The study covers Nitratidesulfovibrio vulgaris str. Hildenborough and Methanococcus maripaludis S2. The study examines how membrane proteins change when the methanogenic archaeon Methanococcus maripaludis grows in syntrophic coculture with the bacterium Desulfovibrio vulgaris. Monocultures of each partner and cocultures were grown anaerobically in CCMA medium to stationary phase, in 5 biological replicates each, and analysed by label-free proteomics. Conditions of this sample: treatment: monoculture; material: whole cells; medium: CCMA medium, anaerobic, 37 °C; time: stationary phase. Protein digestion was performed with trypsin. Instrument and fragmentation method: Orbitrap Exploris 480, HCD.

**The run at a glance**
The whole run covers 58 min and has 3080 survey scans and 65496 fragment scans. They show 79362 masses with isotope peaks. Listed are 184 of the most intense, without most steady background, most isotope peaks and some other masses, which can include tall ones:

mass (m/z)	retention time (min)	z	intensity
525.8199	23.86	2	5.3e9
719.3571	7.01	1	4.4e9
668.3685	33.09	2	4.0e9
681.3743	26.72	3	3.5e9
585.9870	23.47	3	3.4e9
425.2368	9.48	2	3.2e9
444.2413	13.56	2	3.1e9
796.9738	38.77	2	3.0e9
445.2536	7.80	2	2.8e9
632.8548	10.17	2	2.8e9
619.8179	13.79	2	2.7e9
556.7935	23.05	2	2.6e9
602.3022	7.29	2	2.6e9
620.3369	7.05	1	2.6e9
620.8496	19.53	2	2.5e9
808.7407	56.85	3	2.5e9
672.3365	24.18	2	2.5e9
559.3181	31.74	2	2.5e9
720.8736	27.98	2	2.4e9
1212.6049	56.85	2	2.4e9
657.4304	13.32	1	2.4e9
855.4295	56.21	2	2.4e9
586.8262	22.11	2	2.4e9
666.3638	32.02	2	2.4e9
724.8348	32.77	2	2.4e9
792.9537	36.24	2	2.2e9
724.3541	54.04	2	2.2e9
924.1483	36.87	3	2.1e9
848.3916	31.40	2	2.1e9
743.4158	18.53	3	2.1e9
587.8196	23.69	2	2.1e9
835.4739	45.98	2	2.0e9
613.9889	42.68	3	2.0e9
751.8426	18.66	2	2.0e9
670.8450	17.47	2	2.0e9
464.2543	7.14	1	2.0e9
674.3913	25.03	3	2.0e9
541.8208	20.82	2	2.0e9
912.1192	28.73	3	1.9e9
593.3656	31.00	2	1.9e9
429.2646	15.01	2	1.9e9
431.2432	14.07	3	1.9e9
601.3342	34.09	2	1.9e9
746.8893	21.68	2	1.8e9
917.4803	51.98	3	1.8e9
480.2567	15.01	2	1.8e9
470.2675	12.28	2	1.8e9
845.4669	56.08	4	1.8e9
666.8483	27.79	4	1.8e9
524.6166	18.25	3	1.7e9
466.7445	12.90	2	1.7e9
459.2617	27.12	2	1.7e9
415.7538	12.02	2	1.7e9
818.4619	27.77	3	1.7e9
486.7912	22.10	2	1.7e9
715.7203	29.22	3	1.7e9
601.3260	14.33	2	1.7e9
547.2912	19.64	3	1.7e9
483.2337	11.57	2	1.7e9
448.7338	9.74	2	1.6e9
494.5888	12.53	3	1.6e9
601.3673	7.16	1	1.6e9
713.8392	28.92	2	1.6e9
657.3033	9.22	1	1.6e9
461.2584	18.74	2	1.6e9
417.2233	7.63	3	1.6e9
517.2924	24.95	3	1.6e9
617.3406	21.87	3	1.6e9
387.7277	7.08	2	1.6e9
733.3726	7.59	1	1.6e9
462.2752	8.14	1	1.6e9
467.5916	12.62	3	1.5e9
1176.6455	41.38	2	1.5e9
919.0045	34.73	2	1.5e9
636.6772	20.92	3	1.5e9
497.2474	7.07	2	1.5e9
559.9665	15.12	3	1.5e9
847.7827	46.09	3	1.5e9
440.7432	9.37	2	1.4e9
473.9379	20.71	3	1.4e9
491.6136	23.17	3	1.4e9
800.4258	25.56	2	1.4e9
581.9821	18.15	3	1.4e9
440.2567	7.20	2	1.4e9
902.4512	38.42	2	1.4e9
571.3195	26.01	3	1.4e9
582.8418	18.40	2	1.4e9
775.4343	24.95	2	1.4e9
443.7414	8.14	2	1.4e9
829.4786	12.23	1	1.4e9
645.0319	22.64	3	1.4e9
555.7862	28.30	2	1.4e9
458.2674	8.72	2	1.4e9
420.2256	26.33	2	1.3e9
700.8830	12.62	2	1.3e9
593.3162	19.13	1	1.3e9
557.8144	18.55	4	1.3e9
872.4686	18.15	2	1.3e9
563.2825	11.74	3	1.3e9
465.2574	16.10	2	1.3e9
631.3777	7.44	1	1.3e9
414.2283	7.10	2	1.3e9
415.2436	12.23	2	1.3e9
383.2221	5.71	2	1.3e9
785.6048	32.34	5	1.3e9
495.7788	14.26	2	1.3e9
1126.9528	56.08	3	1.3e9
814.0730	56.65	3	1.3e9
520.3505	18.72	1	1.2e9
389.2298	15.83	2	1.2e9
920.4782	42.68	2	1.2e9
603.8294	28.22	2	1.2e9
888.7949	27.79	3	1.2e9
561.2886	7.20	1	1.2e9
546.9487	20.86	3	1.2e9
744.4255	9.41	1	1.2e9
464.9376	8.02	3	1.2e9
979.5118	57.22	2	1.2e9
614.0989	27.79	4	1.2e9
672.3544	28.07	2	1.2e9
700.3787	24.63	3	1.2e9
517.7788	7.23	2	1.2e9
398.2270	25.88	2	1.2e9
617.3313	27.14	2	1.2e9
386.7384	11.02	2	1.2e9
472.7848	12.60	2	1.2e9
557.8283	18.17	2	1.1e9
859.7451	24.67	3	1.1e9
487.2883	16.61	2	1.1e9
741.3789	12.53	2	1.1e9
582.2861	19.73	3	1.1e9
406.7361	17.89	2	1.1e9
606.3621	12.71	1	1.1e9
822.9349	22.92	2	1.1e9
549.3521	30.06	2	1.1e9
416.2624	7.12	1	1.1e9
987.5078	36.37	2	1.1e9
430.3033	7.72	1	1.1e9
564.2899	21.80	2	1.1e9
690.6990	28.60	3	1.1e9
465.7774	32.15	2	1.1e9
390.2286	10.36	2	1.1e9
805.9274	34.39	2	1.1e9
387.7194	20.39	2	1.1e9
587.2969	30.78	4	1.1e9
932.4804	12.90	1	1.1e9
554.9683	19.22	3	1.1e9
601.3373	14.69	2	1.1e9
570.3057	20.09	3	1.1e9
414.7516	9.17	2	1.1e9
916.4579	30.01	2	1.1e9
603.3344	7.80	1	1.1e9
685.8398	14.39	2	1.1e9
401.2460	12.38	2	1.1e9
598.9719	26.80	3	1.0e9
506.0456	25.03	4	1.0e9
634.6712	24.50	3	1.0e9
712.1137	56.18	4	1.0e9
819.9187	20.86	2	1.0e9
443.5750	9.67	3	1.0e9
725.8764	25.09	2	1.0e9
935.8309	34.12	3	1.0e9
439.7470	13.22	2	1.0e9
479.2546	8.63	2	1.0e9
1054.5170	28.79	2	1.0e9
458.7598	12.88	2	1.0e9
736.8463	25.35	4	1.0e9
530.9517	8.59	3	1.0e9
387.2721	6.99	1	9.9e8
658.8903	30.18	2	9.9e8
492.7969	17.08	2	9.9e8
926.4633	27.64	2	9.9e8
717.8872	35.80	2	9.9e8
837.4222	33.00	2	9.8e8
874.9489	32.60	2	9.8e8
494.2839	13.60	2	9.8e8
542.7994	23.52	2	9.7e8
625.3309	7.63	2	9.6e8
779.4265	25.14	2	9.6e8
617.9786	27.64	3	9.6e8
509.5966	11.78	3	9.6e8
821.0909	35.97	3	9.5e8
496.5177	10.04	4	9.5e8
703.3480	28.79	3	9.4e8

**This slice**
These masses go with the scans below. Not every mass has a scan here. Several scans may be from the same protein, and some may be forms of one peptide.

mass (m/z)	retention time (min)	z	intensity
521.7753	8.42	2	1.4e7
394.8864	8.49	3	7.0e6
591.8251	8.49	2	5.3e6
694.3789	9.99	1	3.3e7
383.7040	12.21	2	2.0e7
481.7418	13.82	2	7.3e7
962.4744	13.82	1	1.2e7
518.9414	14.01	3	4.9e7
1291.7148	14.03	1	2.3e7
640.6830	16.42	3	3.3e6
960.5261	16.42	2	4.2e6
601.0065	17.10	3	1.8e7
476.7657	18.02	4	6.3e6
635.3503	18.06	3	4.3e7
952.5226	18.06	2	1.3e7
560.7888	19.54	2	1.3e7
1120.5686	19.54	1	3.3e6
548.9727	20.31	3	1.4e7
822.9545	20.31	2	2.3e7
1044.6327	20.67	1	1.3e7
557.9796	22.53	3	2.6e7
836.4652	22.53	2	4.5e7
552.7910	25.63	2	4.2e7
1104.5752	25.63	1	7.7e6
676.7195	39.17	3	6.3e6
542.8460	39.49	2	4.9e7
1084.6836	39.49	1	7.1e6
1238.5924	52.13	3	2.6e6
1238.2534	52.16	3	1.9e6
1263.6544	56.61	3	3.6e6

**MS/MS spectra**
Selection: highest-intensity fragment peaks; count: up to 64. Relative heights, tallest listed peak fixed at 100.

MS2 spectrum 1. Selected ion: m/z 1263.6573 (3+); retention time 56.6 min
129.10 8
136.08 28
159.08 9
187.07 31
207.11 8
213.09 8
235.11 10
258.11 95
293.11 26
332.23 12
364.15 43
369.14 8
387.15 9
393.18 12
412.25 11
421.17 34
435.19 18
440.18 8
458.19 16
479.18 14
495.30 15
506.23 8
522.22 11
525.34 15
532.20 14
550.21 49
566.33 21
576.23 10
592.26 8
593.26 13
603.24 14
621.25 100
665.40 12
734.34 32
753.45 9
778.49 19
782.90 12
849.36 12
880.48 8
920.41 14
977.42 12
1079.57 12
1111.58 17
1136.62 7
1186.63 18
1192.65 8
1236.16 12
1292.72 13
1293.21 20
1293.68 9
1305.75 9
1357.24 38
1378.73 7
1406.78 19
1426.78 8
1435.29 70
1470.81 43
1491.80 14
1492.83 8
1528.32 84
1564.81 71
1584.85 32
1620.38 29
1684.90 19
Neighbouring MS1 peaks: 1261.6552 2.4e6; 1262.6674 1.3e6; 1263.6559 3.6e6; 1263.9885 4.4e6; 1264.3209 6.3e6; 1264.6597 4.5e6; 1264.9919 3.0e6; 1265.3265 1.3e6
Labelled peaks: 332.23 (y(3)), 495.30 (y(4)), 566.33 (y(5)), 665.40 (y(6)), 778.49 (y(7)), 1111.58 (y(10)), 1564.81 (y(14)), 782.90 (y(14)^2), 1079.57 (y(19)^2), 1186.63 (y(21)^2), 1236.16 (y(22)^2), 1292.72 (y(23)^2), 1357.24 (y(24)^2), 1406.78 (y(25)^2), 1435.29 (y(26)^2), 1470.81 (y(27)^2), 1528.32 (y(28)^2), 1584.85 (y(29)^2), 1620.38 (y(30)^2), 1684.90 (y(31)^2), 187.07 (b(2)), 258.11 (b(3)), 421.17 (b(4)), 550.21 (b(5)), 621.25 (b(6)), 734.34 (b(7)), 849.36 (b(8)), 920.41 (b(9)), 977.42 (b(10)), 129.10 (y(1)-H2O), 1426.78 (y(26)-NH3^2), 532.20 (b(5)-H2O), 603.24 (b(6)-H2O), 159.08 (a(2)), 393.18 (a(4)), 522.22 (a(5)), 593.26 (a(6)), 207.11 (internal AY-CO), 235.11 (internal AY), 293.11 (internal YE), 364.15 (internal AYE), 435.19 (internal AAYE), 136.08 (Y immonium)
Call: DAAYEAIDAGVELVTIITEHIPIQDSMDIVAYGKK
Match probability: 80%
Alternatives: DAAYEAIDAGIDLVTIITEHIPIQDSMDIVAYGKK (20%)
Different peptides fit this precursor.
From: Succinate--CoA ligase [ADP-forming] subunit alpha (sucD, A0A7J9NNU4), if the peptide is right

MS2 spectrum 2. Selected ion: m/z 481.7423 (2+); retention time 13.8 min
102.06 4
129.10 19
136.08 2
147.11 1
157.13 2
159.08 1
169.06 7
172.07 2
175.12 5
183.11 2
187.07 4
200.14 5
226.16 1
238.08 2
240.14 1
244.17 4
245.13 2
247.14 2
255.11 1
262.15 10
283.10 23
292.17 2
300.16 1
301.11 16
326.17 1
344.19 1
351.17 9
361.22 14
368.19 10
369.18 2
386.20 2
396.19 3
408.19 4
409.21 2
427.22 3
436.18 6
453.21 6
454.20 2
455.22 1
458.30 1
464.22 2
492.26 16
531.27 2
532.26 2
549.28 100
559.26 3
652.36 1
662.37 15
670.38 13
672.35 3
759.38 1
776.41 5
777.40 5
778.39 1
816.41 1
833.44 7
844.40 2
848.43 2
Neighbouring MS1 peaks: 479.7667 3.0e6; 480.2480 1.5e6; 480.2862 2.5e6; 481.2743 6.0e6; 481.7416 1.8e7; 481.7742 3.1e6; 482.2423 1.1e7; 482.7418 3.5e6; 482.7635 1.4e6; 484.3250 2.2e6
Labelled peaks: 175.12 (y(1)), 262.15 (y(2)), 361.22 (y(3)), 492.26 (y(4)), 549.28 (y(5)), 662.37 (y(6)), 776.41 (y(7)), 833.44 (y(8)), 187.07 (b(2)), 301.11 (b(3)), 245.13 (y(2)-NH3), 344.19 (y(3)-NH3), 531.27 (y(5)-H2O), 532.26 (y(5)-NH3), 759.38 (y(7)-NH3), 816.41 (y(8)-NH3), 169.06 (b(2)-H2O), 283.10 (b(3)-H2O), 396.19 (b(4)-H2O), 453.21 (b(5)-H2O), 102.06 (a(1)), 159.08 (a(2)), 172.07 (internal GN)
Call: EGNIGMVSR
Match probability: 99%
From: Succinate--CoA ligase [ADP-forming] subunit alpha (sucD, A0A7J9NNU4)

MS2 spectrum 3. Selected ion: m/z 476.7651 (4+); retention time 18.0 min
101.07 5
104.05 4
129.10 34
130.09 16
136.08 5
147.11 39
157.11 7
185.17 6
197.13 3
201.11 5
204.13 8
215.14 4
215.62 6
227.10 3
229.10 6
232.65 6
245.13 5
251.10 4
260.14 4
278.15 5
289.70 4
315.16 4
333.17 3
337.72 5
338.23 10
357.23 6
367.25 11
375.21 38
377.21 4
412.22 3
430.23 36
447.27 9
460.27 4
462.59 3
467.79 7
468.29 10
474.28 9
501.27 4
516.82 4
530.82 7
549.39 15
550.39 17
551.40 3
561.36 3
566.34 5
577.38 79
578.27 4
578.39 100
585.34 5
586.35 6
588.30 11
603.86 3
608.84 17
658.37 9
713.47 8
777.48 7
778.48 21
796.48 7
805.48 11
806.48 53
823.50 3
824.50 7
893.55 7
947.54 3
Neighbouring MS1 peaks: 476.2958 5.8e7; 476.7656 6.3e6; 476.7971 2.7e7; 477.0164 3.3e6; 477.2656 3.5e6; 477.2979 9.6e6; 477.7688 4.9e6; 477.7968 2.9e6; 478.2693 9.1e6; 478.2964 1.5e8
Labelled peaks: 147.11 (y(1)), 204.13 (y(2)), 333.17 (y(3)), 430.23 (y(4)), 215.62 (y(4)^2), 501.27 (y(5)), 588.30 (y(6)), 260.14 (b(2)), 130.09 (b(3)^3), 947.54 (b(8)), 474.28 (b(8)^2), 530.82 (b(9)^2), 566.34 (b(10)^2), 129.10 (y(1)-H2O), 315.16 (y(3)-H2O), 412.22 (y(4)-H2O), 101.07 (Q immonium), 104.05 (M immonium), 136.08 (Y immonium)
Call: MKKPVISYIAGQSAPEGK
Match probability: 99%
From: Succinate--CoA ligase [ADP-forming] subunit alpha (sucD, A0A7J9NNU4)
Likely also present: RPLPLPMK [z=2] - 278.15 (y(2)), 367.25 (b(3)), 375.21 (y(3)), 577.38 (b(5)), 585.34 (y(5)), 805.48 (b(7))

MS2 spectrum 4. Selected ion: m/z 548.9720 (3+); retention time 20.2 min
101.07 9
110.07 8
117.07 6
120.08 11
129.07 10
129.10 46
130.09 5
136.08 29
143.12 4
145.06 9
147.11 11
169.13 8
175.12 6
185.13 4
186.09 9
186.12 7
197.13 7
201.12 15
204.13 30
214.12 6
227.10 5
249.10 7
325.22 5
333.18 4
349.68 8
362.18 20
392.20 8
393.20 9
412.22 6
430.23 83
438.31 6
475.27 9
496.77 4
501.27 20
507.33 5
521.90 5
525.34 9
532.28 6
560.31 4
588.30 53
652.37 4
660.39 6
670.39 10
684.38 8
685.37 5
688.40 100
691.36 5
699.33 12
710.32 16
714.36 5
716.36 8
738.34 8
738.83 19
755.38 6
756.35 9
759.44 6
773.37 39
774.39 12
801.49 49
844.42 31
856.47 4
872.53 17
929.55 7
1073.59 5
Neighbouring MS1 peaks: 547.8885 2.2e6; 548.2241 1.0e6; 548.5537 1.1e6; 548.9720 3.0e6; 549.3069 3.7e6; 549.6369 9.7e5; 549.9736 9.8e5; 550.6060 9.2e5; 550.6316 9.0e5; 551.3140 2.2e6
Relative to scan 3, this peptide measures about 259.14 Da lighter. Shared peaks include that scan's y(1), y(2), y(3), y(4), y(5) and y(6). Shifted by that mass: scan 3's b(8) to 688.40 (b(6) here).
Labelled peaks: 147.11 (y(1)), 204.13 (y(2)), 333.18 (y(3)), 430.23 (y(4)), 501.27 (y(5)), 588.30 (y(6)), 716.36 (y(7)), 773.37 (y(8)), 844.42 (y(9)), 325.22 (b(3)), 438.31 (b(4)), 525.34 (b(5)), 688.40 (b(6)), 801.49 (b(7)), 872.53 (b(8)), 929.55 (b(9)), 129.10 (y(1)-H2O), 130.09 (y(1)-NH3), 186.12 (y(2)-H2O), 412.22 (y(4)-H2O), 699.33 (y(7)-NH3), 349.68 (y(7)-H2O^2), 756.35 (y(8)-NH3), 507.33 (b(5)-H2O), 670.39 (b(6)-H2O), 129.07 (internal AG), 169.13 (internal PV-CO), 185.13 (internal IA), 186.09 (internal GQ), 197.13 (internal PV), 201.12 (internal IS), 227.10 (internal PE), 560.31 (internal PVISY), 101.07 (Q immonium), 136.08 (Y immonium)
Call: KPVISYIAGQSAPEGK
Match probability: 99%
From: Succinate--CoA ligase [ADP-forming] subunit alpha (sucD, A0A7J9NNU4)

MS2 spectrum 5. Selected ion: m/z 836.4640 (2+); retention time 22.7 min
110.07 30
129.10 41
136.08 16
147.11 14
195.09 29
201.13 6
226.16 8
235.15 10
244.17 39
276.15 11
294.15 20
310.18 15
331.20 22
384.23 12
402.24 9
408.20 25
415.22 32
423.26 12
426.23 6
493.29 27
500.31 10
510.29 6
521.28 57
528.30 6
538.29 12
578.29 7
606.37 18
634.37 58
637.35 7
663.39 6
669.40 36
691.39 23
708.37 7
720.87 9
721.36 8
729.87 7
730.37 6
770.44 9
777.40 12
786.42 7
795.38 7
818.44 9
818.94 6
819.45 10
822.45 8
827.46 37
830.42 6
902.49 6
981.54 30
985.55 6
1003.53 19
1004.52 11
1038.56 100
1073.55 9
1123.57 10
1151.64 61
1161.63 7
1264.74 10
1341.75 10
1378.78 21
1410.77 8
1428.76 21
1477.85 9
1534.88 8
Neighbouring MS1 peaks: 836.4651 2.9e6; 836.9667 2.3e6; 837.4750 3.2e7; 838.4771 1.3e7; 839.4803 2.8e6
Labelled peaks: 147.11 (y(1)), 244.17 (y(2)), 331.20 (y(3)), 402.24 (y(4)), 669.40 (y(7)), 770.44 (y(8)), 981.54 (y(10)), 1038.56 (y(11)), 1151.64 (y(12)), 1264.74 (y(13)), 1378.78 (y(14)), 1477.85 (y(15)), 195.09 (b(2)), 294.15 (b(3)), 408.20 (b(4)), 521.28 (b(5)), 634.37 (b(6)), 691.39 (b(7)), 902.49 (b(9)), 1003.53 (b(10)), 1428.76 (b(15)), 129.10 (y(1)-H2O), 226.16 (y(2)-H2O), 384.23 (y(4)-H2O), 276.15 (b(3)-H2O), 493.29 (a(5)), 606.37 (a(6)), 827.46 (precursor-H2O^2), 426.23 (internal PGLAS), 110.07 (H immonium)
Call: HGVNIIGPNTPGLASPK
Match probability: 99%
From: Succinate--CoA ligase [ADP-forming] subunit alpha (sucD, A0A7J9NNU4)

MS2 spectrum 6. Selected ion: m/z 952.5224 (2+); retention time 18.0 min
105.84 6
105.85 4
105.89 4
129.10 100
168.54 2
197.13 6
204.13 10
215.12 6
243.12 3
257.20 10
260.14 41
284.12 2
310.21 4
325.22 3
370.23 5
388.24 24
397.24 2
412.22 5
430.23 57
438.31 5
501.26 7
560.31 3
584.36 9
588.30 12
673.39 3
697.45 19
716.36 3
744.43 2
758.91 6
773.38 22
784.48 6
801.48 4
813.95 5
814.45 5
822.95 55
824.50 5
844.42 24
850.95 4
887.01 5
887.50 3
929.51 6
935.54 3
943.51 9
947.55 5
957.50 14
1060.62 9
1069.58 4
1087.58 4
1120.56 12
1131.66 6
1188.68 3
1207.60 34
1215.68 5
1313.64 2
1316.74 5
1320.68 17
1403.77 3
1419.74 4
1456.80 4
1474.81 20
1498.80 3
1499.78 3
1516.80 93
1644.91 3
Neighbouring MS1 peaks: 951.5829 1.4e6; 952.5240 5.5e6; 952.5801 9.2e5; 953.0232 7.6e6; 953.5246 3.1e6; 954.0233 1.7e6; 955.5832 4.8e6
Same neutral mass as scan 3, at another charge and at about the same time. The peaks in common include scan 3's b(2), b(8), y(2), y(4), y(5) and y(6).
Labelled peaks: 204.13 (y(2)), 430.23 (y(4)), 501.26 (y(5)), 588.30 (y(6)), 716.36 (y(7)), 773.38 (y(8)), 844.42 (y(9)), 957.50 (y(10)), 1120.56 (y(11)), 1207.60 (y(12)), 1320.68 (y(13)), 1516.80 (y(15)), 758.91 (y(15)^2), 1644.91 (y(16)), 822.95 (y(16)^2), 260.14 (b(2)), 388.24 (b(3)), 584.36 (b(5)), 697.45 (b(6)), 784.48 (b(7)), 947.55 (b(8)), 1060.62 (b(9)), 1131.66 (b(10)), 1188.68 (b(11)), 1316.74 (b(12)), 1403.77 (b(13)), 1474.81 (b(14)), 850.95 (b(16)^2), 129.10 (y(1)-H2O), 412.22 (y(4)-H2O), 1498.80 (y(15)-H2O), 1499.78 (y(15)-NH3), 813.95 (y(16)-H2O^2), 243.12 (b(2)-NH3), 370.23 (b(3)-H2O), 1456.80 (b(14)-H2O), 943.51 (precursor-H2O^2), 197.13 (internal PV), 257.20 (internal KK), 284.12 (internal PEG), 310.21 (internal PVI), 325.22 (internal KPV), 397.24 (internal PVIS), 438.31 (internal KPVI), 560.31 (internal PVISY), 673.39 (internal PVISYI), 814.45 (y(16)-H2O^2 isotope)
Call: MKKPVISYIAGQSAPEGK
Match probability: 99%
From: Succinate--CoA ligase [ADP-forming] subunit alpha (sucD, A0A7J9NNU4)

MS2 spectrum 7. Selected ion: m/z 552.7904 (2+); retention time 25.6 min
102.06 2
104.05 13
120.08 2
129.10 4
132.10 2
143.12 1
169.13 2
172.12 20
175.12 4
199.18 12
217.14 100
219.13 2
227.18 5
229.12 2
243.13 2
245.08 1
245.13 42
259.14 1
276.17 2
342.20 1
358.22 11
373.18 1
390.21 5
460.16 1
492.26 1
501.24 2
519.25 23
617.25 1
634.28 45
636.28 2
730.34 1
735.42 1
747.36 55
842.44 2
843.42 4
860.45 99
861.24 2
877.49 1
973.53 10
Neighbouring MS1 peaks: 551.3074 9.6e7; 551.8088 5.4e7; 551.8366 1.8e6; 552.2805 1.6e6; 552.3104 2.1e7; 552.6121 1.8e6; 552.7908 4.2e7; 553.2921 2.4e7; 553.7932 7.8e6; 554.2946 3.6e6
Labelled peaks: 175.12 (y(1)), 276.17 (y(2)), 390.21 (y(3)), 519.25 (y(4)), 634.28 (y(5)), 747.36 (y(6)), 860.45 (y(7)), 973.53 (y(8)), 245.13 (b(2)), 358.22 (b(3)), 259.14 (y(2)-NH3), 373.18 (y(3)-NH3), 617.25 (y(5)-NH3), 730.34 (y(6)-NH3), 842.44 (y(7)-H2O), 843.42 (y(7)-NH3), 217.14 (a(2)), 199.18 (internal IL-CO), 227.18 (internal IL), 229.12 (internal LD), 342.20 (internal LLD), 460.16 (internal DENT), 102.06 (E immonium), 104.05 (M immonium)
Call: MILLDENTR
Match probability: 99%
From: Succinate--CoA ligase [ADP-forming] subunit alpha (sucD, A0A7J9NNU4)

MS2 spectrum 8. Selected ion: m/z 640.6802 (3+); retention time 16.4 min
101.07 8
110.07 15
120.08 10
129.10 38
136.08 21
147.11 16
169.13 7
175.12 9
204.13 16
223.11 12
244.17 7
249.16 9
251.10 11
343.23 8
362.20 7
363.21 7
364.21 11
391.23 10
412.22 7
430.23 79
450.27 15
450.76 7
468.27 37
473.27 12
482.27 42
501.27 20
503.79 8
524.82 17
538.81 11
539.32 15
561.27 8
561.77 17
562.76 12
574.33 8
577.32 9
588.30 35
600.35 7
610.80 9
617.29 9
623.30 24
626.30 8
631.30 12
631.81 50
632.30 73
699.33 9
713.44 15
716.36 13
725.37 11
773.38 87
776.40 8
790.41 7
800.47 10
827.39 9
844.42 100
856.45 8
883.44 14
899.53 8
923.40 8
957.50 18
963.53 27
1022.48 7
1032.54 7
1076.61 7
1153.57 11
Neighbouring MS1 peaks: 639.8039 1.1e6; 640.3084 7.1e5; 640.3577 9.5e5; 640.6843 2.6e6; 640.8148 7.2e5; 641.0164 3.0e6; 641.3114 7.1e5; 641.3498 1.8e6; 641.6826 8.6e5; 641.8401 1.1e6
Compared with scan 3, the neutral mass is about 15.99 Da heavier. Shared peaks include that scan's y(1), y(2), y(4), y(5) and y(6). Moved by the same mass, divided by the ion's charge: scan 3's b(8) to 963.53, b(8)^2 to 482.27, b(9)^2 to 538.81, b(10)^2 to 574.33.
Labelled peaks: 147.11 (y(1)), 204.13 (y(2)), 430.23 (y(4)), 501.27 (y(5)), 588.30 (y(6)), 716.36 (y(7)), 773.38 (y(8)), 844.42 (y(9)), 957.50 (y(10)), 600.35 (b(5)), 713.44 (b(6)), 800.47 (b(7)), 963.53 (b(8)), 482.27 (b(8)^2), 1076.61 (b(9)), 538.81 (b(9)^2), 574.33 (b(10)^2), 129.10 (y(1)-H2O), 412.22 (y(4)-H2O), 699.33 (y(7)-NH3), 827.39 (y(9)-NH3), 473.27 (b(8)-H2O^2), 223.11 (internal SY-CO), 251.10 (internal SY), 101.07 (Q immonium), 136.08 (Y immonium), 539.32 (b(9)^2 isotope)
Call: M[Oxidation]KKPVISYIAGQSAPEGK
Match probability: 99%
From: Succinate--CoA ligase [ADP-forming] subunit alpha (sucD, A0A7J9NNU4)

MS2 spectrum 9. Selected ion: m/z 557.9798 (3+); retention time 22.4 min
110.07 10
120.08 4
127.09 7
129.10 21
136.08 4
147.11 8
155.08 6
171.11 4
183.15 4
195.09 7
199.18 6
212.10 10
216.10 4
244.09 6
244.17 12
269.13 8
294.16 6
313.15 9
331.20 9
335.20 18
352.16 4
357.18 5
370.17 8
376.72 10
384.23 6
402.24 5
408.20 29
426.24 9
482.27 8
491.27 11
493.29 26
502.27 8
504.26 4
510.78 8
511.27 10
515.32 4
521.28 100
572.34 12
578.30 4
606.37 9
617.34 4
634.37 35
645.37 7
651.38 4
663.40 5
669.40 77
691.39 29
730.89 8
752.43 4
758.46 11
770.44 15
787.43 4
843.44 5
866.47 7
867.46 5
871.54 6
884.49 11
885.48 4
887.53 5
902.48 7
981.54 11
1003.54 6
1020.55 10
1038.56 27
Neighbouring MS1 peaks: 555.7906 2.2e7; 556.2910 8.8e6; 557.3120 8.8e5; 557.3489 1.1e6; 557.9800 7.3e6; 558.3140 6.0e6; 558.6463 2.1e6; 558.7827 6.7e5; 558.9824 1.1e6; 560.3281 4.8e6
Same neutral mass as scan 5, at another charge and at about the same time. The peaks in common include that scan's y(1), y(2), y(3), y(4), y(7), y(8), y(10) and y(11).
Labelled peaks: 147.11 (y(1)), 244.17 (y(2)), 331.20 (y(3)), 402.24 (y(4)), 515.32 (y(5)), 572.34 (y(6)), 669.40 (y(7)), 335.20 (y(7)^2), 770.44 (y(8)), 884.49 (y(9)), 981.54 (y(10)), 491.27 (y(10)^2), 1038.56 (y(11)), 195.09 (b(2)), 294.16 (b(3)), 408.20 (b(4)), 521.28 (b(5)), 634.37 (b(6)), 691.39 (b(7)), 902.48 (b(9)), 1003.54 (b(10)), 502.27 (b(10)^2), 129.10 (y(1)-H2O), 384.23 (y(4)-H2O), 651.38 (y(7)-H2O), 752.43 (y(8)-H2O), 376.72 (y(8)-H2O^2), 866.47 (y(9)-H2O), 867.46 (y(9)-NH3), 482.27 (y(10)-H2O^2), 1020.55 (y(11)-H2O), 510.78 (y(11)-H2O^2), 511.27 (y(11)-NH3^2), 504.26 (b(5)-NH3), 617.34 (b(6)-NH3), 493.29 (a(5)), 606.37 (a(6)), 663.40 (a(7)), 127.09 (internal GP-CO), 155.08 (internal GP), 171.11 (internal IG), 212.10 (internal PN), 216.10 (internal NT), 269.13 (internal GPN), 313.15 (internal PNT), 370.17 (internal GPNT), 426.24 (internal PGLAS), 110.07 (H immonium)
Call: HGVNIIGPNTPGLASPK
Match probability: 99%
From: Succinate--CoA ligase [ADP-forming] subunit alpha (sucD, A0A7J9NNU4)

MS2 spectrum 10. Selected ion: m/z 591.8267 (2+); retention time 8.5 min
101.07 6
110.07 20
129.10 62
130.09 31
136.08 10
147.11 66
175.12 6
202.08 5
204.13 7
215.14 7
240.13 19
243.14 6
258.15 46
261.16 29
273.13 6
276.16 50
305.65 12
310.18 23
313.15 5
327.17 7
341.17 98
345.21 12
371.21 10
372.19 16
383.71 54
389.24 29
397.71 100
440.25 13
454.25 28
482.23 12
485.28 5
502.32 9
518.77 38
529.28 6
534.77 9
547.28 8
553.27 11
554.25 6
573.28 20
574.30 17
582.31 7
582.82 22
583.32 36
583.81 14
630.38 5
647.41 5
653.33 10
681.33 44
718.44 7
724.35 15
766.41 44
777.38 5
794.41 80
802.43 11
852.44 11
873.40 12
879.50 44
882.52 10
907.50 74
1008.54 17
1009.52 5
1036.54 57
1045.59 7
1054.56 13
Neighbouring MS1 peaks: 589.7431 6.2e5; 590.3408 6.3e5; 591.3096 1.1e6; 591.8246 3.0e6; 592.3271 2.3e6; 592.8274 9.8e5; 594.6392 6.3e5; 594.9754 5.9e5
Labelled peaks: 147.11 (y(1)), 276.16 (y(2)), 389.24 (y(3)), 502.32 (y(4)), 630.38 (y(6)), 482.23 (b(4)), 553.27 (b(5)), 305.65 (b(6)^2), 681.33 (b(7)), 341.17 (b(7)^2), 794.41 (b(8)), 397.71 (b(8)^2), 907.50 (b(9)), 454.25 (b(9)^2), 1036.54 (b(10)), 518.77 (b(10)^2), 129.10 (y(1)-H2O), 130.09 (y(1)-NH3), 258.15 (y(2)-H2O), 1008.54 (y(10)-H2O), 1009.52 (y(10)-NH3), 777.38 (b(8)-NH3), 653.33 (a(7)), 766.41 (a(8)), 879.50 (a(9)), 582.82 (precursor-H2O^2), 583.32 (precursor-NH3^2), 215.14 (internal IE-CO), 243.14 (internal IE), 110.07 (H immonium)
Call: RMGHAGAIIEK
Match probability: 99%
From: Succinate--CoA ligase [ADP-forming] subunit alpha (sucD, A0A7J9NNU4)

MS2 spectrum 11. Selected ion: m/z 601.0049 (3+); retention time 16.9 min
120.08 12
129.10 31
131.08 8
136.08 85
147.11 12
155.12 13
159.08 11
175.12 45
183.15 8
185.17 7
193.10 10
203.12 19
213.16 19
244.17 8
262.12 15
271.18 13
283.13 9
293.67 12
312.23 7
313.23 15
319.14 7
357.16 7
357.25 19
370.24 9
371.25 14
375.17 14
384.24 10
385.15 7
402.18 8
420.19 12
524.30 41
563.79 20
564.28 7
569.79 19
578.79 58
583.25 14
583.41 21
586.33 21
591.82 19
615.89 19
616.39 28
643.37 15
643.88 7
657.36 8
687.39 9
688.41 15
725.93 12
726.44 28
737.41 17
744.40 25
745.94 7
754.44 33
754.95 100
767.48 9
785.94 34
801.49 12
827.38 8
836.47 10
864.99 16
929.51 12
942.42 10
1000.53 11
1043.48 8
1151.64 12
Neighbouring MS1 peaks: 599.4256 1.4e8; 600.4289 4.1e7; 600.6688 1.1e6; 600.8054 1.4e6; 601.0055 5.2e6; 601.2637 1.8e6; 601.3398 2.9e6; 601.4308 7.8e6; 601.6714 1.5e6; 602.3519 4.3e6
Against scan 4, the neutral mass is about 156.10 Da heavier. Shared peaks include that scan's b(6) and b(7). Moved by the same mass: scan 4's y(4) to 586.33 (y(5) here), y(5) to 657.36 (y(6) here), y(6) to 744.40 (y(7) here), y(9) to 1000.53 (y(10) here).
Labelled peaks: 175.12 (y(1)), 586.33 (y(5)), 293.67 (y(5)^2), 657.36 (y(6)), 744.40 (y(7)), 1000.53 (y(10)), 688.41 (b(6)), 801.49 (b(7)), 136.08 (Y immonium)
Call: KPVISYIAGQSAPEGKR
Match probability: 85%
From: Succinate--CoA ligase [ADP-forming] subunit alpha (sucD, A0A7J9NNU4)

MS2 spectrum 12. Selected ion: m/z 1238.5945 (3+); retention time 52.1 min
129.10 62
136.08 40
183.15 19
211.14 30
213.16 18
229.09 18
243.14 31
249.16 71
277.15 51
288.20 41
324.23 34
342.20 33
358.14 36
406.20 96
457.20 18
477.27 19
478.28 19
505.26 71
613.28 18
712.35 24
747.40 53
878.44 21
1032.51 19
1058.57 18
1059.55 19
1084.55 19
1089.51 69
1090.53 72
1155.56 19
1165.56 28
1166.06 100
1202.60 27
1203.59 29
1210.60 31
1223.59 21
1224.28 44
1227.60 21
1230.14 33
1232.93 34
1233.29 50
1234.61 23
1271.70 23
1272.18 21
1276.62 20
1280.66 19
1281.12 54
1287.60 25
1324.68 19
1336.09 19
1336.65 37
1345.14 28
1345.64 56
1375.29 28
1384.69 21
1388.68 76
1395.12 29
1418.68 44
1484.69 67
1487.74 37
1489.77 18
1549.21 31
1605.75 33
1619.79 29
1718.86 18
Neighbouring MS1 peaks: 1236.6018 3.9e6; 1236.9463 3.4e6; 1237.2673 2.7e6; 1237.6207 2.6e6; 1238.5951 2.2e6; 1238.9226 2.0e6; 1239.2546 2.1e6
Labelled peaks: 1032.51 (y(10)), 1089.51 (y(11)), 1202.60 (y(12)), 1388.68 (y(14)), 1487.74 (y(15)), 1165.56 (y(23)^2), 277.15 (b(2)), 406.20 (b(3)), 505.26 (b(4)), 747.40 (b(6)), 878.44 (b(7)), 129.10 (y(1)-H2O), 1336.09 (y(26)-NH3^2), 249.16 (a(2)), 477.27 (a(4)), 229.09 (internal GGN), 342.20 (internal IEV), 613.28 (internal PETDAV), 136.08 (Y immonium), 1166.06 (y(23)^2 isotope)
Call: YIEVLEMFENDPETDAVVMVGEIGGNAEEDAAKK as its M+1 isotope
Match probability: 85%
Alternatives: YIEVLEMFEN[Deamidated]DPETDAVVMVGEIGGNAEEDAAKK (5%)
Either deamidation, or the instrument picked a heavier isotope.
From: Succinate--CoA ligase [ADP-forming] subunit alpha (sucD, A0A7J9NNU4)

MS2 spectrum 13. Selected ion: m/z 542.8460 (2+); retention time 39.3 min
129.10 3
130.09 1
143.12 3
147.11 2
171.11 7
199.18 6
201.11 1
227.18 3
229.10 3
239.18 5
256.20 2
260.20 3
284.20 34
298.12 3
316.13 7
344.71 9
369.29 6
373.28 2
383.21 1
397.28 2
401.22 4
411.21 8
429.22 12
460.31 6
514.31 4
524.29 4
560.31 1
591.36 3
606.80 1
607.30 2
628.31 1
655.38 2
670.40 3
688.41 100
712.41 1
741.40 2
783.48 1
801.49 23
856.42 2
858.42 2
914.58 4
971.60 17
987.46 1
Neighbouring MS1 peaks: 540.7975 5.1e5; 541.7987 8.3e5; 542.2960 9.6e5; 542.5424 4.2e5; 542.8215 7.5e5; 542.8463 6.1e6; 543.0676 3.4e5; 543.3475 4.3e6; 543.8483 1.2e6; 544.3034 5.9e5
Labelled peaks: 147.11 (y(1)), 260.20 (y(2)), 373.28 (y(3)), 460.31 (y(4)), 591.36 (y(5)), 688.41 (y(6)), 344.71 (y(6)^2), 801.49 (y(7)), 914.58 (y(8)), 971.60 (y(9)), 171.11 (b(2)), 284.20 (b(3)), 397.28 (b(4)), 712.41 (b(7)), 129.10 (y(1)-H2O), 130.09 (y(1)-NH3), 670.40 (y(6)-H2O), 783.48 (y(7)-H2O), 143.12 (a(2)), 256.20 (a(3)), 369.29 (a(4)), 199.18 (internal II-CO), 201.11 (internal PM-CO), 227.18 (internal II), 229.10 (internal PM), 298.12 (internal PMS-H2O), 316.13 (internal PMS), 429.22 (internal IPMS)
Call: LGIIPMSILK
Match probability: 99%
From: Succinate--CoA ligase [ADP-forming] subunit alpha (sucD, A0A7J9NNU4)

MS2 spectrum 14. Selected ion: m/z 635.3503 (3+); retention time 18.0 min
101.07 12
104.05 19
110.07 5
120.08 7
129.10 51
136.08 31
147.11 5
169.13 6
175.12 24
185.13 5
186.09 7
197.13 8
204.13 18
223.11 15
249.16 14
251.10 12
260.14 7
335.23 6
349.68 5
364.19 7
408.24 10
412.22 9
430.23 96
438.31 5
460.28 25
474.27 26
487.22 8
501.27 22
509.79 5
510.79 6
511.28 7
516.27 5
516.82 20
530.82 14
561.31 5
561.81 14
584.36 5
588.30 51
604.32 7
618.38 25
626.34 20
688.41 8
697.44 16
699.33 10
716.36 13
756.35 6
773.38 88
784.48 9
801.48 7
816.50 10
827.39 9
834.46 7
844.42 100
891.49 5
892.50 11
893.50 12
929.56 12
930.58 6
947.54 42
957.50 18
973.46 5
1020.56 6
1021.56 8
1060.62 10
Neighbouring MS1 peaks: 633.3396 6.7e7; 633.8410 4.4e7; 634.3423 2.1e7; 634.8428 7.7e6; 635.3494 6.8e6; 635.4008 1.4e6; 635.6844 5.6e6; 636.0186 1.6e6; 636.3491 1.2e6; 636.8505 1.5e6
The same neutral mass as scan 6, at another charge and at about the same time. The peaks in common include scan 6's y(2), y(4), y(5), y(6), y(7), y(8), y(9) and y(10).
Labelled peaks: 147.11 (y(1)), 204.13 (y(2)), 430.23 (y(4)), 501.27 (y(5)), 588.30 (y(6)), 716.36 (y(7)), 773.38 (y(8)), 844.42 (y(9)), 957.50 (y(10)), 260.14 (b(2)), 584.36 (b(5)), 697.44 (b(6)), 784.48 (b(7)), 947.54 (b(8)), 474.27 (b(8)^2), 1060.62 (b(9)), 530.82 (b(9)^2), 129.10 (y(1)-H2O), 412.22 (y(4)-H2O), 699.33 (y(7)-NH3), 349.68 (y(7)-H2O^2), 756.35 (y(8)-NH3), 827.39 (y(9)-NH3), 169.13 (internal PV-CO), 185.13 (internal IA), 186.09 (internal GQ), 197.13 (internal PV), 223.11 (internal SY-CO), 251.10 (internal SY), 364.19 (internal ISY), 438.31 (internal KPVI), 101.07 (Q immonium), 104.05 (M immonium), 136.08 (Y immonium)
Call: MKKPVISYIAGQSAPEGK
Match probability: 99%
From: Succinate--CoA ligase [ADP-forming] subunit alpha (sucD, A0A7J9NNU4)

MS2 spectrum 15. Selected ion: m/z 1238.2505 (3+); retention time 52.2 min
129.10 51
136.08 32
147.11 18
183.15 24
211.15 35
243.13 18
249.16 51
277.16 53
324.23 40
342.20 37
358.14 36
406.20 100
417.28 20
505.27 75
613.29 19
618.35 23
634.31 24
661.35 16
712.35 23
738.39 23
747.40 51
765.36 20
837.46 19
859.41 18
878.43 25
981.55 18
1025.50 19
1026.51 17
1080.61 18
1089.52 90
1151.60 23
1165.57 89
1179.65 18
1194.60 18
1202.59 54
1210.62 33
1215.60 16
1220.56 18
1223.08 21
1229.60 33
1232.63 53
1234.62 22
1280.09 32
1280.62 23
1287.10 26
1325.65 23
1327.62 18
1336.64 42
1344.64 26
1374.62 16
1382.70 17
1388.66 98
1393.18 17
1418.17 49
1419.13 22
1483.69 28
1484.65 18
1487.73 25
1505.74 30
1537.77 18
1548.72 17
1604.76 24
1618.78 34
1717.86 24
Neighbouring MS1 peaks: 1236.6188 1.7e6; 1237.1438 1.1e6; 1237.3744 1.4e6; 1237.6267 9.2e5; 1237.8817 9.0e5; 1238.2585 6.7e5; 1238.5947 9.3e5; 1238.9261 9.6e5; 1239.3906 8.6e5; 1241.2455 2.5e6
Labelled peaks: 147.11 (y(1)), 417.28 (y(4)), 661.35 (y(6)), 1089.52 (y(11)), 1202.59 (y(12)), 1388.66 (y(14)), 1487.73 (y(15)), 1618.78 (y(16)), 1717.86 (y(17)), 859.41 (y(17)^2), 1165.57 (y(23)^2), 1223.08 (y(24)^2), 1280.09 (y(25)^2), 1344.64 (y(26)^2), 1418.17 (y(27)^2), 1483.69 (y(28)^2), 1604.76 (y(30)^2), 277.16 (b(2)), 406.20 (b(3)), 505.27 (b(4)), 618.35 (b(5)), 747.40 (b(6)), 878.43 (b(7)), 1025.50 (b(8)), 129.10 (y(1)-H2O), 249.16 (a(2)), 243.13 (internal IE), 342.20 (internal IEV), 613.29 (internal PETDAV), 136.08 (Y immonium)
Call: YIEVLEMFENDPETDAVVMVGEIGGNAEEDAAKK
Match probability: 99%
From: Succinate--CoA ligase [ADP-forming] subunit alpha (sucD, A0A7J9NNU4)

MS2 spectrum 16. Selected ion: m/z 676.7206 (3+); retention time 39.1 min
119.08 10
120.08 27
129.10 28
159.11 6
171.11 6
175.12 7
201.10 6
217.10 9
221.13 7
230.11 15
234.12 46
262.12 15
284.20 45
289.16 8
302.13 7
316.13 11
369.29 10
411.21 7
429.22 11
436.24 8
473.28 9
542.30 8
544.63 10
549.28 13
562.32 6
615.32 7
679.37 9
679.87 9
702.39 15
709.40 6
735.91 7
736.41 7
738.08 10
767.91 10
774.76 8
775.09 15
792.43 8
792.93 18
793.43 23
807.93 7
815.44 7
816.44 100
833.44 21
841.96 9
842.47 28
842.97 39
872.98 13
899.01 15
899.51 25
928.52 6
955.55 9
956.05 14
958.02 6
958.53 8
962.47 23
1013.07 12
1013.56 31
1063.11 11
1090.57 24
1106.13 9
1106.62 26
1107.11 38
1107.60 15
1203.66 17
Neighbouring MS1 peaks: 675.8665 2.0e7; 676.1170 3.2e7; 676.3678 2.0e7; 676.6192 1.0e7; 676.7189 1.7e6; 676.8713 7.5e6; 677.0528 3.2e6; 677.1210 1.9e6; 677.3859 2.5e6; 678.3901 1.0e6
Relative to scan 13, this peptide measures about 943.46 Da heavier. The peaks in common include scan 13's b(2) and b(3). Moved by the same mass, divided by the ion's charge: that scan's y(1) to 1090.57 (y(10) here), y(2) to 1203.66 (y(11) here), y(6)^2 to 816.44 (y(15)^2 here).
Labelled peaks: 175.12 (y(1)), 549.28 (y(5)), 833.44 (y(8)), 962.47 (y(9)), 1090.57 (y(10)), 1203.66 (y(11)), 702.39 (y(13)^2), 767.91 (y(14)^2), 816.44 (y(15)^2), 872.98 (y(16)^2), 958.02 (y(18)^2), 171.11 (b(2)), 284.20 (b(3)), 807.93 (y(15)-NH3^2), 316.13 (internal PMS), 429.22 (internal IPMS), 542.30 (internal PMSIL), 958.53 (y(18)^2 isotope)
Call: LGIIPMSILKEGNIGMVSR
Match probability: 99%
From: Succinate--CoA ligase [ADP-forming] subunit alpha (sucD, A0A7J9NNU4)

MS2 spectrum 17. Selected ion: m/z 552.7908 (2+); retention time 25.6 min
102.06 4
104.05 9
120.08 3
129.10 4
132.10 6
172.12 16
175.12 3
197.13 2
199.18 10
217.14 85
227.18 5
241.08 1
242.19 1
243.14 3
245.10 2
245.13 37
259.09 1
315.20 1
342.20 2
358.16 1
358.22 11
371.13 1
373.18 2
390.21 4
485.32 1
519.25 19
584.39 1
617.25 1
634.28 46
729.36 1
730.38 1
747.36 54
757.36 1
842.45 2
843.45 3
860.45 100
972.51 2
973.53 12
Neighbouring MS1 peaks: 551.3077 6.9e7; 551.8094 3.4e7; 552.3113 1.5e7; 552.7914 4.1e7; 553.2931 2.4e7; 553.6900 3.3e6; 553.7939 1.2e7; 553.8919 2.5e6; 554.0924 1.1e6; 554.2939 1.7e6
Same precursor as scan 7 and at about the same time. The peaks in common include that scan's b(3), y(1), y(3), y(4), y(5), y(6), y(7) and y(8).
Labelled peaks: 175.12 (y(1)), 390.21 (y(3)), 519.25 (y(4)), 634.28 (y(5)), 747.36 (y(6)), 860.45 (y(7)), 973.53 (y(8)), 245.13 (b(2)), 358.22 (b(3)), 373.18 (y(3)-NH3), 617.25 (y(5)-NH3), 729.36 (y(6)-H2O), 217.14 (a(2)), 199.18 (internal IL-CO), 227.18 (internal IL), 342.20 (internal LLD), 358.16 (internal LDE), 102.06 (E immonium), 104.05 (M immonium)
Call: MILLDENTR
Match probability: 99%
From: Succinate--CoA ligase [ADP-forming] subunit alpha (sucD, A0A7J9NNU4)

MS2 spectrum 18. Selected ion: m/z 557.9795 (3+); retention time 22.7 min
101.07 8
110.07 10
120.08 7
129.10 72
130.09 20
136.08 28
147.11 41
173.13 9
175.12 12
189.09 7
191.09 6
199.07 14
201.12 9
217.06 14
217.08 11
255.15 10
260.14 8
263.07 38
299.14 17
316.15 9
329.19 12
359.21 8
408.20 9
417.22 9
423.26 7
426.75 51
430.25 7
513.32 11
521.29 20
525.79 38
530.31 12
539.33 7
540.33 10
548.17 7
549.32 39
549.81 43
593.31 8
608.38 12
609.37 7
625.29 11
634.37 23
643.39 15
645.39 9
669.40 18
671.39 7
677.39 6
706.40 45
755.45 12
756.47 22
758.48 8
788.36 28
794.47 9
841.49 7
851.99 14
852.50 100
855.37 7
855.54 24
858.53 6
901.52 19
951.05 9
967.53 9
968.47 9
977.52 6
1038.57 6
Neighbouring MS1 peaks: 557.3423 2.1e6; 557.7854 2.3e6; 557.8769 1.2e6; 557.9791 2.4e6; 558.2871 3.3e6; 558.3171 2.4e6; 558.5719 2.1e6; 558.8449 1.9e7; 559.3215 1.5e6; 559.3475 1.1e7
The same precursor as scan 9 and at about the same time. Shared peaks include that scan's b(4), b(5), b(6), y(1), y(7) and y(11).
Labelled peaks: 147.11 (y(1)), 669.40 (y(7)), 1038.57 (y(11)), 408.20 (b(4)), 521.29 (b(5)), 634.37 (b(6)), 129.10 (y(1)-H2O), 130.09 (y(1)-NH3), 110.07 (H immonium)
Call: HGVNIIGPNTPGLASPK
Match probability: 90%
From: Succinate--CoA ligase [ADP-forming] subunit alpha (sucD, A0A7J9NNU4)
Likely also present: M[Oxidation]DPFGKYIK [z=2] - 263.07 (b(2)), 423.26 (y(3)), 608.38 (y(5)), 755.45 (y(6)), 852.50 (y(7)), 967.53 (y(8)), 968.47 (b(8))

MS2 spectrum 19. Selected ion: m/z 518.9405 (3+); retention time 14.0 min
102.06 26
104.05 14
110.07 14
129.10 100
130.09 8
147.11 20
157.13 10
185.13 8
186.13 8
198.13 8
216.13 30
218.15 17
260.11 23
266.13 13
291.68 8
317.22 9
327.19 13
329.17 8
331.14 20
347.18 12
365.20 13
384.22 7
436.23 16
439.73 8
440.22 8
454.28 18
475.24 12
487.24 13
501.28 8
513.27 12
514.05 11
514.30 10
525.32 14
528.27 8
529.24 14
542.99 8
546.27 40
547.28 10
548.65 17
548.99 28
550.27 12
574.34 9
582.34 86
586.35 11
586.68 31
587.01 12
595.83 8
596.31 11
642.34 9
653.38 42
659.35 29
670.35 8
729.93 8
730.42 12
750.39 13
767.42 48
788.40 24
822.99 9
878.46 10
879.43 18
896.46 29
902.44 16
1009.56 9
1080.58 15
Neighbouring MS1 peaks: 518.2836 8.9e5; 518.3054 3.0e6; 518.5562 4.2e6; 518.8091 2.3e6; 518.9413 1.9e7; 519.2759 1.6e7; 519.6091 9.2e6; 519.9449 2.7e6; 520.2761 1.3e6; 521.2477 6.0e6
Labelled peaks: 147.11 (y(1)), 218.15 (y(2)), 317.22 (y(3)), 454.28 (y(4)), 525.32 (y(5)), 582.34 (y(6)), 291.68 (y(6)^2), 653.38 (y(7)), 327.19 (y(7)^2), 767.42 (y(8)), 384.22 (y(8)^2), 896.46 (y(9)), 1009.56 (y(10)), 1080.58 (y(11)), 670.35 (y(13)^2), 216.13 (b(2)), 347.18 (b(3)), 475.24 (b(4)), 546.27 (b(5)), 659.35 (b(6)), 788.40 (b(7)), 902.44 (b(8)), 487.24 (b(9)^2), 129.10 (y(1)-H2O), 130.09 (y(1)-NH3), 750.39 (y(8)-NH3), 878.46 (y(9)-H2O), 879.43 (y(9)-NH3), 439.73 (y(9)-H2O^2), 440.22 (y(9)-NH3^2), 595.83 (y(12)-H2O^2), 596.31 (y(12)-NH3^2), 198.13 (b(2)-H2O), 329.17 (b(3)-H2O), 528.27 (b(5)-H2O), 529.24 (b(5)-NH3), 642.34 (b(6)-NH3), 513.27 (precursor-NH3^3), 157.13 (internal AL-CO), 185.13 (internal AL), 260.11 (internal MQ), 266.13 (internal GAH), 331.14 (internal MQA), 365.20 (internal GAHV), 102.06 (E immonium), 104.05 (M immonium), 110.07 (H immonium)
Call: SKMQALENAGAHVAK
Match probability: 99%
From: Succinate--CoA ligase [ADP-forming] subunit alpha (sucD, A0A7J9NNU4)

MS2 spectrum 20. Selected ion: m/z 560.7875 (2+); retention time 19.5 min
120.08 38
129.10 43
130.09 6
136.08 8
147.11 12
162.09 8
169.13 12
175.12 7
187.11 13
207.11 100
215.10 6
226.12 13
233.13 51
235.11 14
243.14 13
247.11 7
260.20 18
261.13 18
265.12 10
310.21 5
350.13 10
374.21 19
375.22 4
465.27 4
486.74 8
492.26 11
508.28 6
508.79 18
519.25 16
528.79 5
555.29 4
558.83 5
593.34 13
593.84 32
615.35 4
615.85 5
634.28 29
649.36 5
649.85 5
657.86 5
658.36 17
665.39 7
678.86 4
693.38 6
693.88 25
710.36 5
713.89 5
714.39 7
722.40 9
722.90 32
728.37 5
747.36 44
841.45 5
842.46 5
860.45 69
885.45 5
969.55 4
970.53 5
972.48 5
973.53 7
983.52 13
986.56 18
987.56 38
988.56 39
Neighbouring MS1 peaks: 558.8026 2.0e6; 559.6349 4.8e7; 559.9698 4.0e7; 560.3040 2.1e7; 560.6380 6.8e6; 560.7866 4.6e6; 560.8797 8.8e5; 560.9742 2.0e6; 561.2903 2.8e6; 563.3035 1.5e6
Relative to scan 17, the neutral mass is about 15.99 Da heavier. Recurring here: that scan's y(1), y(4), y(5), y(6), y(7) and y(8). Moved by the same mass: that scan's b(2) to 261.13, b(3) to 374.21.
Labelled peaks: 175.12 (y(1)), 519.25 (y(4)), 634.28 (y(5)), 747.36 (y(6)), 860.45 (y(7)), 973.53 (y(8)), 261.13 (b(2)), 374.21 (b(3)), 310.21 (b(3)-CH4SO), 233.13 (a(2)), 528.79 (precursor-CH4SO^2)
Call: M[Oxidation]ILLDENTR
Match probability: 99%
From: Succinate--CoA ligase [ADP-forming] subunit alpha (sucD, A0A7J9NNU4)

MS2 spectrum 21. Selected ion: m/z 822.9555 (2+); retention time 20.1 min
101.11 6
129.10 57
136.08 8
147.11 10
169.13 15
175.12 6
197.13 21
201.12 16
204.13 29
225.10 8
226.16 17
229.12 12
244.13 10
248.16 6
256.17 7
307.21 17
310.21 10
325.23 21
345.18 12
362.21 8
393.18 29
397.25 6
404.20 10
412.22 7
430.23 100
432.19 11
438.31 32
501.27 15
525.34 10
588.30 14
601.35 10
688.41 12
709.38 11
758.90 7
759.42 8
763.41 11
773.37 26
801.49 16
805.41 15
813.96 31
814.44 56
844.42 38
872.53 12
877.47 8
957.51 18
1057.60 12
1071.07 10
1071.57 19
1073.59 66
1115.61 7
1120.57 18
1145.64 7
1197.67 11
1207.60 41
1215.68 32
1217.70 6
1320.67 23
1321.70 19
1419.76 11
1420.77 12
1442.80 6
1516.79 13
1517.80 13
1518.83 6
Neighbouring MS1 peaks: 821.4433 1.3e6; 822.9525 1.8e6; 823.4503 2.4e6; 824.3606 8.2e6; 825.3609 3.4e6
The same neutral mass as scan 4, at another charge and at about the same time. Shared peaks include that scan's b(8), y(1), y(2), y(4), y(5), y(6), y(8) and y(9).
Labelled peaks: 147.11 (y(1)), 204.13 (y(2)), 430.23 (y(4)), 501.27 (y(5)), 588.30 (y(6)), 773.37 (y(8)), 844.42 (y(9)), 957.51 (y(10)), 1120.57 (y(11)), 1207.60 (y(12)), 1320.67 (y(13)), 1419.76 (y(14)), 1516.79 (y(15)), 758.90 (y(15)^2), 226.16 (b(2)), 325.23 (b(3)), 438.31 (b(4)), 525.34 (b(5)), 688.41 (b(6)), 801.49 (b(7)), 872.53 (b(8)), 1057.60 (b(10)), 1215.68 (b(12)), 129.10 (y(1)-H2O), 412.22 (y(4)-H2O), 307.21 (b(3)-H2O), 1197.67 (b(12)-H2O), 101.11 (a(1)), 813.96 (precursor-H2O^2), 814.44 (precursor-NH3^2), 169.13 (internal PV-CO), 197.13 (internal PV), 201.12 (internal IS), 310.21 (internal PVI), 397.25 (internal PVIS), 136.08 (Y immonium), 1420.77 (y(14) isotope), 1517.80 (y(15) isotope)
Call: KPVISYIAGQSAPEGK
Match probability: 99%
From: Succinate--CoA ligase [ADP-forming] subunit alpha (sucD, A0A7J9NNU4)

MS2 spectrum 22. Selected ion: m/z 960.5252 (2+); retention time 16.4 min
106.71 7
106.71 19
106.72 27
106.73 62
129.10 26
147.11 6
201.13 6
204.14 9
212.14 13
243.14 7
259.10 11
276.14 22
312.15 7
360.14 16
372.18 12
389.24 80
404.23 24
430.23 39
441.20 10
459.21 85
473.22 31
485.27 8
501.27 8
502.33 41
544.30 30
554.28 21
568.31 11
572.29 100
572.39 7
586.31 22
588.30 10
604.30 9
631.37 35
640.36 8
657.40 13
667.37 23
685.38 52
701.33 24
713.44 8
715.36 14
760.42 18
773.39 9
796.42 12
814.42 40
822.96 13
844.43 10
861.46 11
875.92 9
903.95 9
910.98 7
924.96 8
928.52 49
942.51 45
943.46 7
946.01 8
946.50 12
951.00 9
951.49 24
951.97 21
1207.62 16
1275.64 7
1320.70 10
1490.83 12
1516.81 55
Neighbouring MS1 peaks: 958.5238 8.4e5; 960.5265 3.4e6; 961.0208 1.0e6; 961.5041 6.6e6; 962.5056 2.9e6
The same neutral mass as scan 8, in a different charge state and at about the same time. Shared peaks include scan 8's b(6), y(1), y(2), y(4), y(5), y(6), y(8) and y(9).
Labelled peaks: 147.11 (y(1)), 204.14 (y(2)), 430.23 (y(4)), 501.27 (y(5)), 588.30 (y(6)), 773.39 (y(8)), 844.43 (y(9)), 1207.62 (y(12)), 604.30 (y(12)^2), 1320.70 (y(13)), 1516.81 (y(15)), 822.96 (y(16)^2), 276.14 (b(2)), 404.23 (b(3)), 713.44 (b(6)), 1490.83 (b(14)), 129.10 (y(1)-H2O), 212.14 (b(2)-CH4SO), 946.50 (b(8)-NH3), 928.52 (precursor-CH4SO^2), 951.49 (precursor-H2O^2)
Call: M[Oxidation]KKPVISYIAGQSAPEGK
Match probability: 99%
From: Succinate--CoA ligase [ADP-forming] subunit alpha (sucD, A0A7J9NNU4)

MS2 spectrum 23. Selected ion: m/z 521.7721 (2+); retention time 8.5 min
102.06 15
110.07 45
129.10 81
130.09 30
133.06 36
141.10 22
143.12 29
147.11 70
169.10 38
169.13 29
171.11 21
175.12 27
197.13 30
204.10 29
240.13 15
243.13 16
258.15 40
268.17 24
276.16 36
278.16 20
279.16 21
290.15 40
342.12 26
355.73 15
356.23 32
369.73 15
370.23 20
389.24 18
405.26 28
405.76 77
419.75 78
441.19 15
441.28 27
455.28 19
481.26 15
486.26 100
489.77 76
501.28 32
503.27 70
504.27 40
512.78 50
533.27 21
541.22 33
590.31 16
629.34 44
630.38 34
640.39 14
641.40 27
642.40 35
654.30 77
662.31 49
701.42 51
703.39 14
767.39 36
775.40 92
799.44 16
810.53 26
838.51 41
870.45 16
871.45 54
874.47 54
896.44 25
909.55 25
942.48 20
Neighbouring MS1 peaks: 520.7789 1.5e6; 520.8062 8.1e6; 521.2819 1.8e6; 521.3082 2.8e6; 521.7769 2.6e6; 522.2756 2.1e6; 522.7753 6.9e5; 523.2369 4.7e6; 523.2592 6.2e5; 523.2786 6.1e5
Against scan 10, the neutral mass is about 140.11 Da lighter. Shared peaks include that scan's y(1), y(2), y(3) and y(6). Moved by the same mass: that scan's b(4) to 342.12 (b(3) here), b(7) to 541.22 (b(6) here), b(8) to 654.30 (b(7) here), b(9) to 767.39 (b(8) here).
Labelled peaks: 147.11 (y(1)), 276.16 (y(2)), 389.24 (y(3)), 630.38 (y(6)), 701.42 (y(7)), 419.75 (y(8)^2), 342.12 (b(3)), 541.22 (b(6)), 654.30 (b(7)), 767.39 (b(8)), 129.10 (y(1)-H2O), 130.09 (y(1)-NH3), 258.15 (y(2)-H2O), 703.39 (b(8)-CH4SO), 489.77 (precursor-CH4SO^2), 102.06 (E immonium), 110.07 (H immonium)
Call: M[Oxidation]GHAGAIIEK
Match probability: 99%
From: Succinate--CoA ligase [ADP-forming] subunit alpha (sucD, A0A7J9NNU4)
Likely also present: APVLEKDDR [z=2] - 169.10 (b(2)), 175.12 (y(1)), 268.17 (b(3)), 290.15 (y(2)), 533.27 (y(4)), 662.31 (y(5)), 775.40 (y(6)), 874.47 (y(7))

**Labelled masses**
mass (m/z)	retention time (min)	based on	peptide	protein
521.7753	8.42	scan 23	M[Oxidation]GHAGAIIEK	sucD
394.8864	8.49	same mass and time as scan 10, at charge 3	RMGHAGAIIEK	sucD
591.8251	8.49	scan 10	RMGHAGAIIEK	sucD
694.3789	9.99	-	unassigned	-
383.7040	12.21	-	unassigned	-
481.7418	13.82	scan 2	EGNIGMVSR	sucD
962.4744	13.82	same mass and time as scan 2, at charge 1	EGNIGMVSR	sucD
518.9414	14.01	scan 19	SKMQALENAGAHVAK	sucD
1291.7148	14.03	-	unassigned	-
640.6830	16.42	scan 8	M[Oxidation]KKPVISYIAGQSAPEGK	sucD
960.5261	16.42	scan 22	M[Oxidation]KKPVISYIAGQSAPEGK	sucD
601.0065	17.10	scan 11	KPVISYIAGQSAPEGKR	sucD
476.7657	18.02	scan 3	MKKPVISYIAGQSAPEGK	sucD
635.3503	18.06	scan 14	MKKPVISYIAGQSAPEGK	sucD
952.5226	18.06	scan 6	MKKPVISYIAGQSAPEGK	sucD
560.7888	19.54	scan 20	M[Oxidation]ILLDENTR	sucD
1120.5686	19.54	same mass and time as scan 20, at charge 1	M[Oxidation]ILLDENTR	sucD
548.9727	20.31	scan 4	KPVISYIAGQSAPEGK	sucD
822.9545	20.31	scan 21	KPVISYIAGQSAPEGK	sucD
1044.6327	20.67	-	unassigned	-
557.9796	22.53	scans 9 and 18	HGVNIIGPNTPGLASPK	sucD
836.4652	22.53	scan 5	HGVNIIGPNTPGLASPK	sucD
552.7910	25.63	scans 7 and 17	MILLDENTR	sucD
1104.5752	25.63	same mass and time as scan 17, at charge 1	MILLDENTR	sucD
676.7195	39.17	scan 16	LGIIPMSILKEGNIGMVSR	sucD
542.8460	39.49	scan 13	LGIIPMSILK	sucD
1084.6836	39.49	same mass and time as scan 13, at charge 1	LGIIPMSILK	sucD
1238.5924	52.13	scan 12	YIEVLEMFENDPETDAVVMVGEIGGNAEEDAAKK as its M+1 isotope	sucD
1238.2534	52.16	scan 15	YIEVLEMFENDPETDAVVMVGEIGGNAEEDAAKK	sucD
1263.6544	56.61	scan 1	DAAYEAIDAGVELVTIITEHIPIQDSMDIVAYGKK (uncertain)	sucD, if the peptide is right

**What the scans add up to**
- Scans 2, 3, 4, 5, 6, 7, 8, 9, 10, 11, 12, 13, 14, 15, 16, 17, 18, 19, 20, 21, 22 and 23: 12 peptides of Succinate--CoA ligase [ADP-forming] subunit alpha (sucD, A0A7J9NNU4). These scans cover residues 1-9, 114-130, 134-152, 187-220, 225-253 and 260-274 of its 287 residues. Scan 1 may belong here too.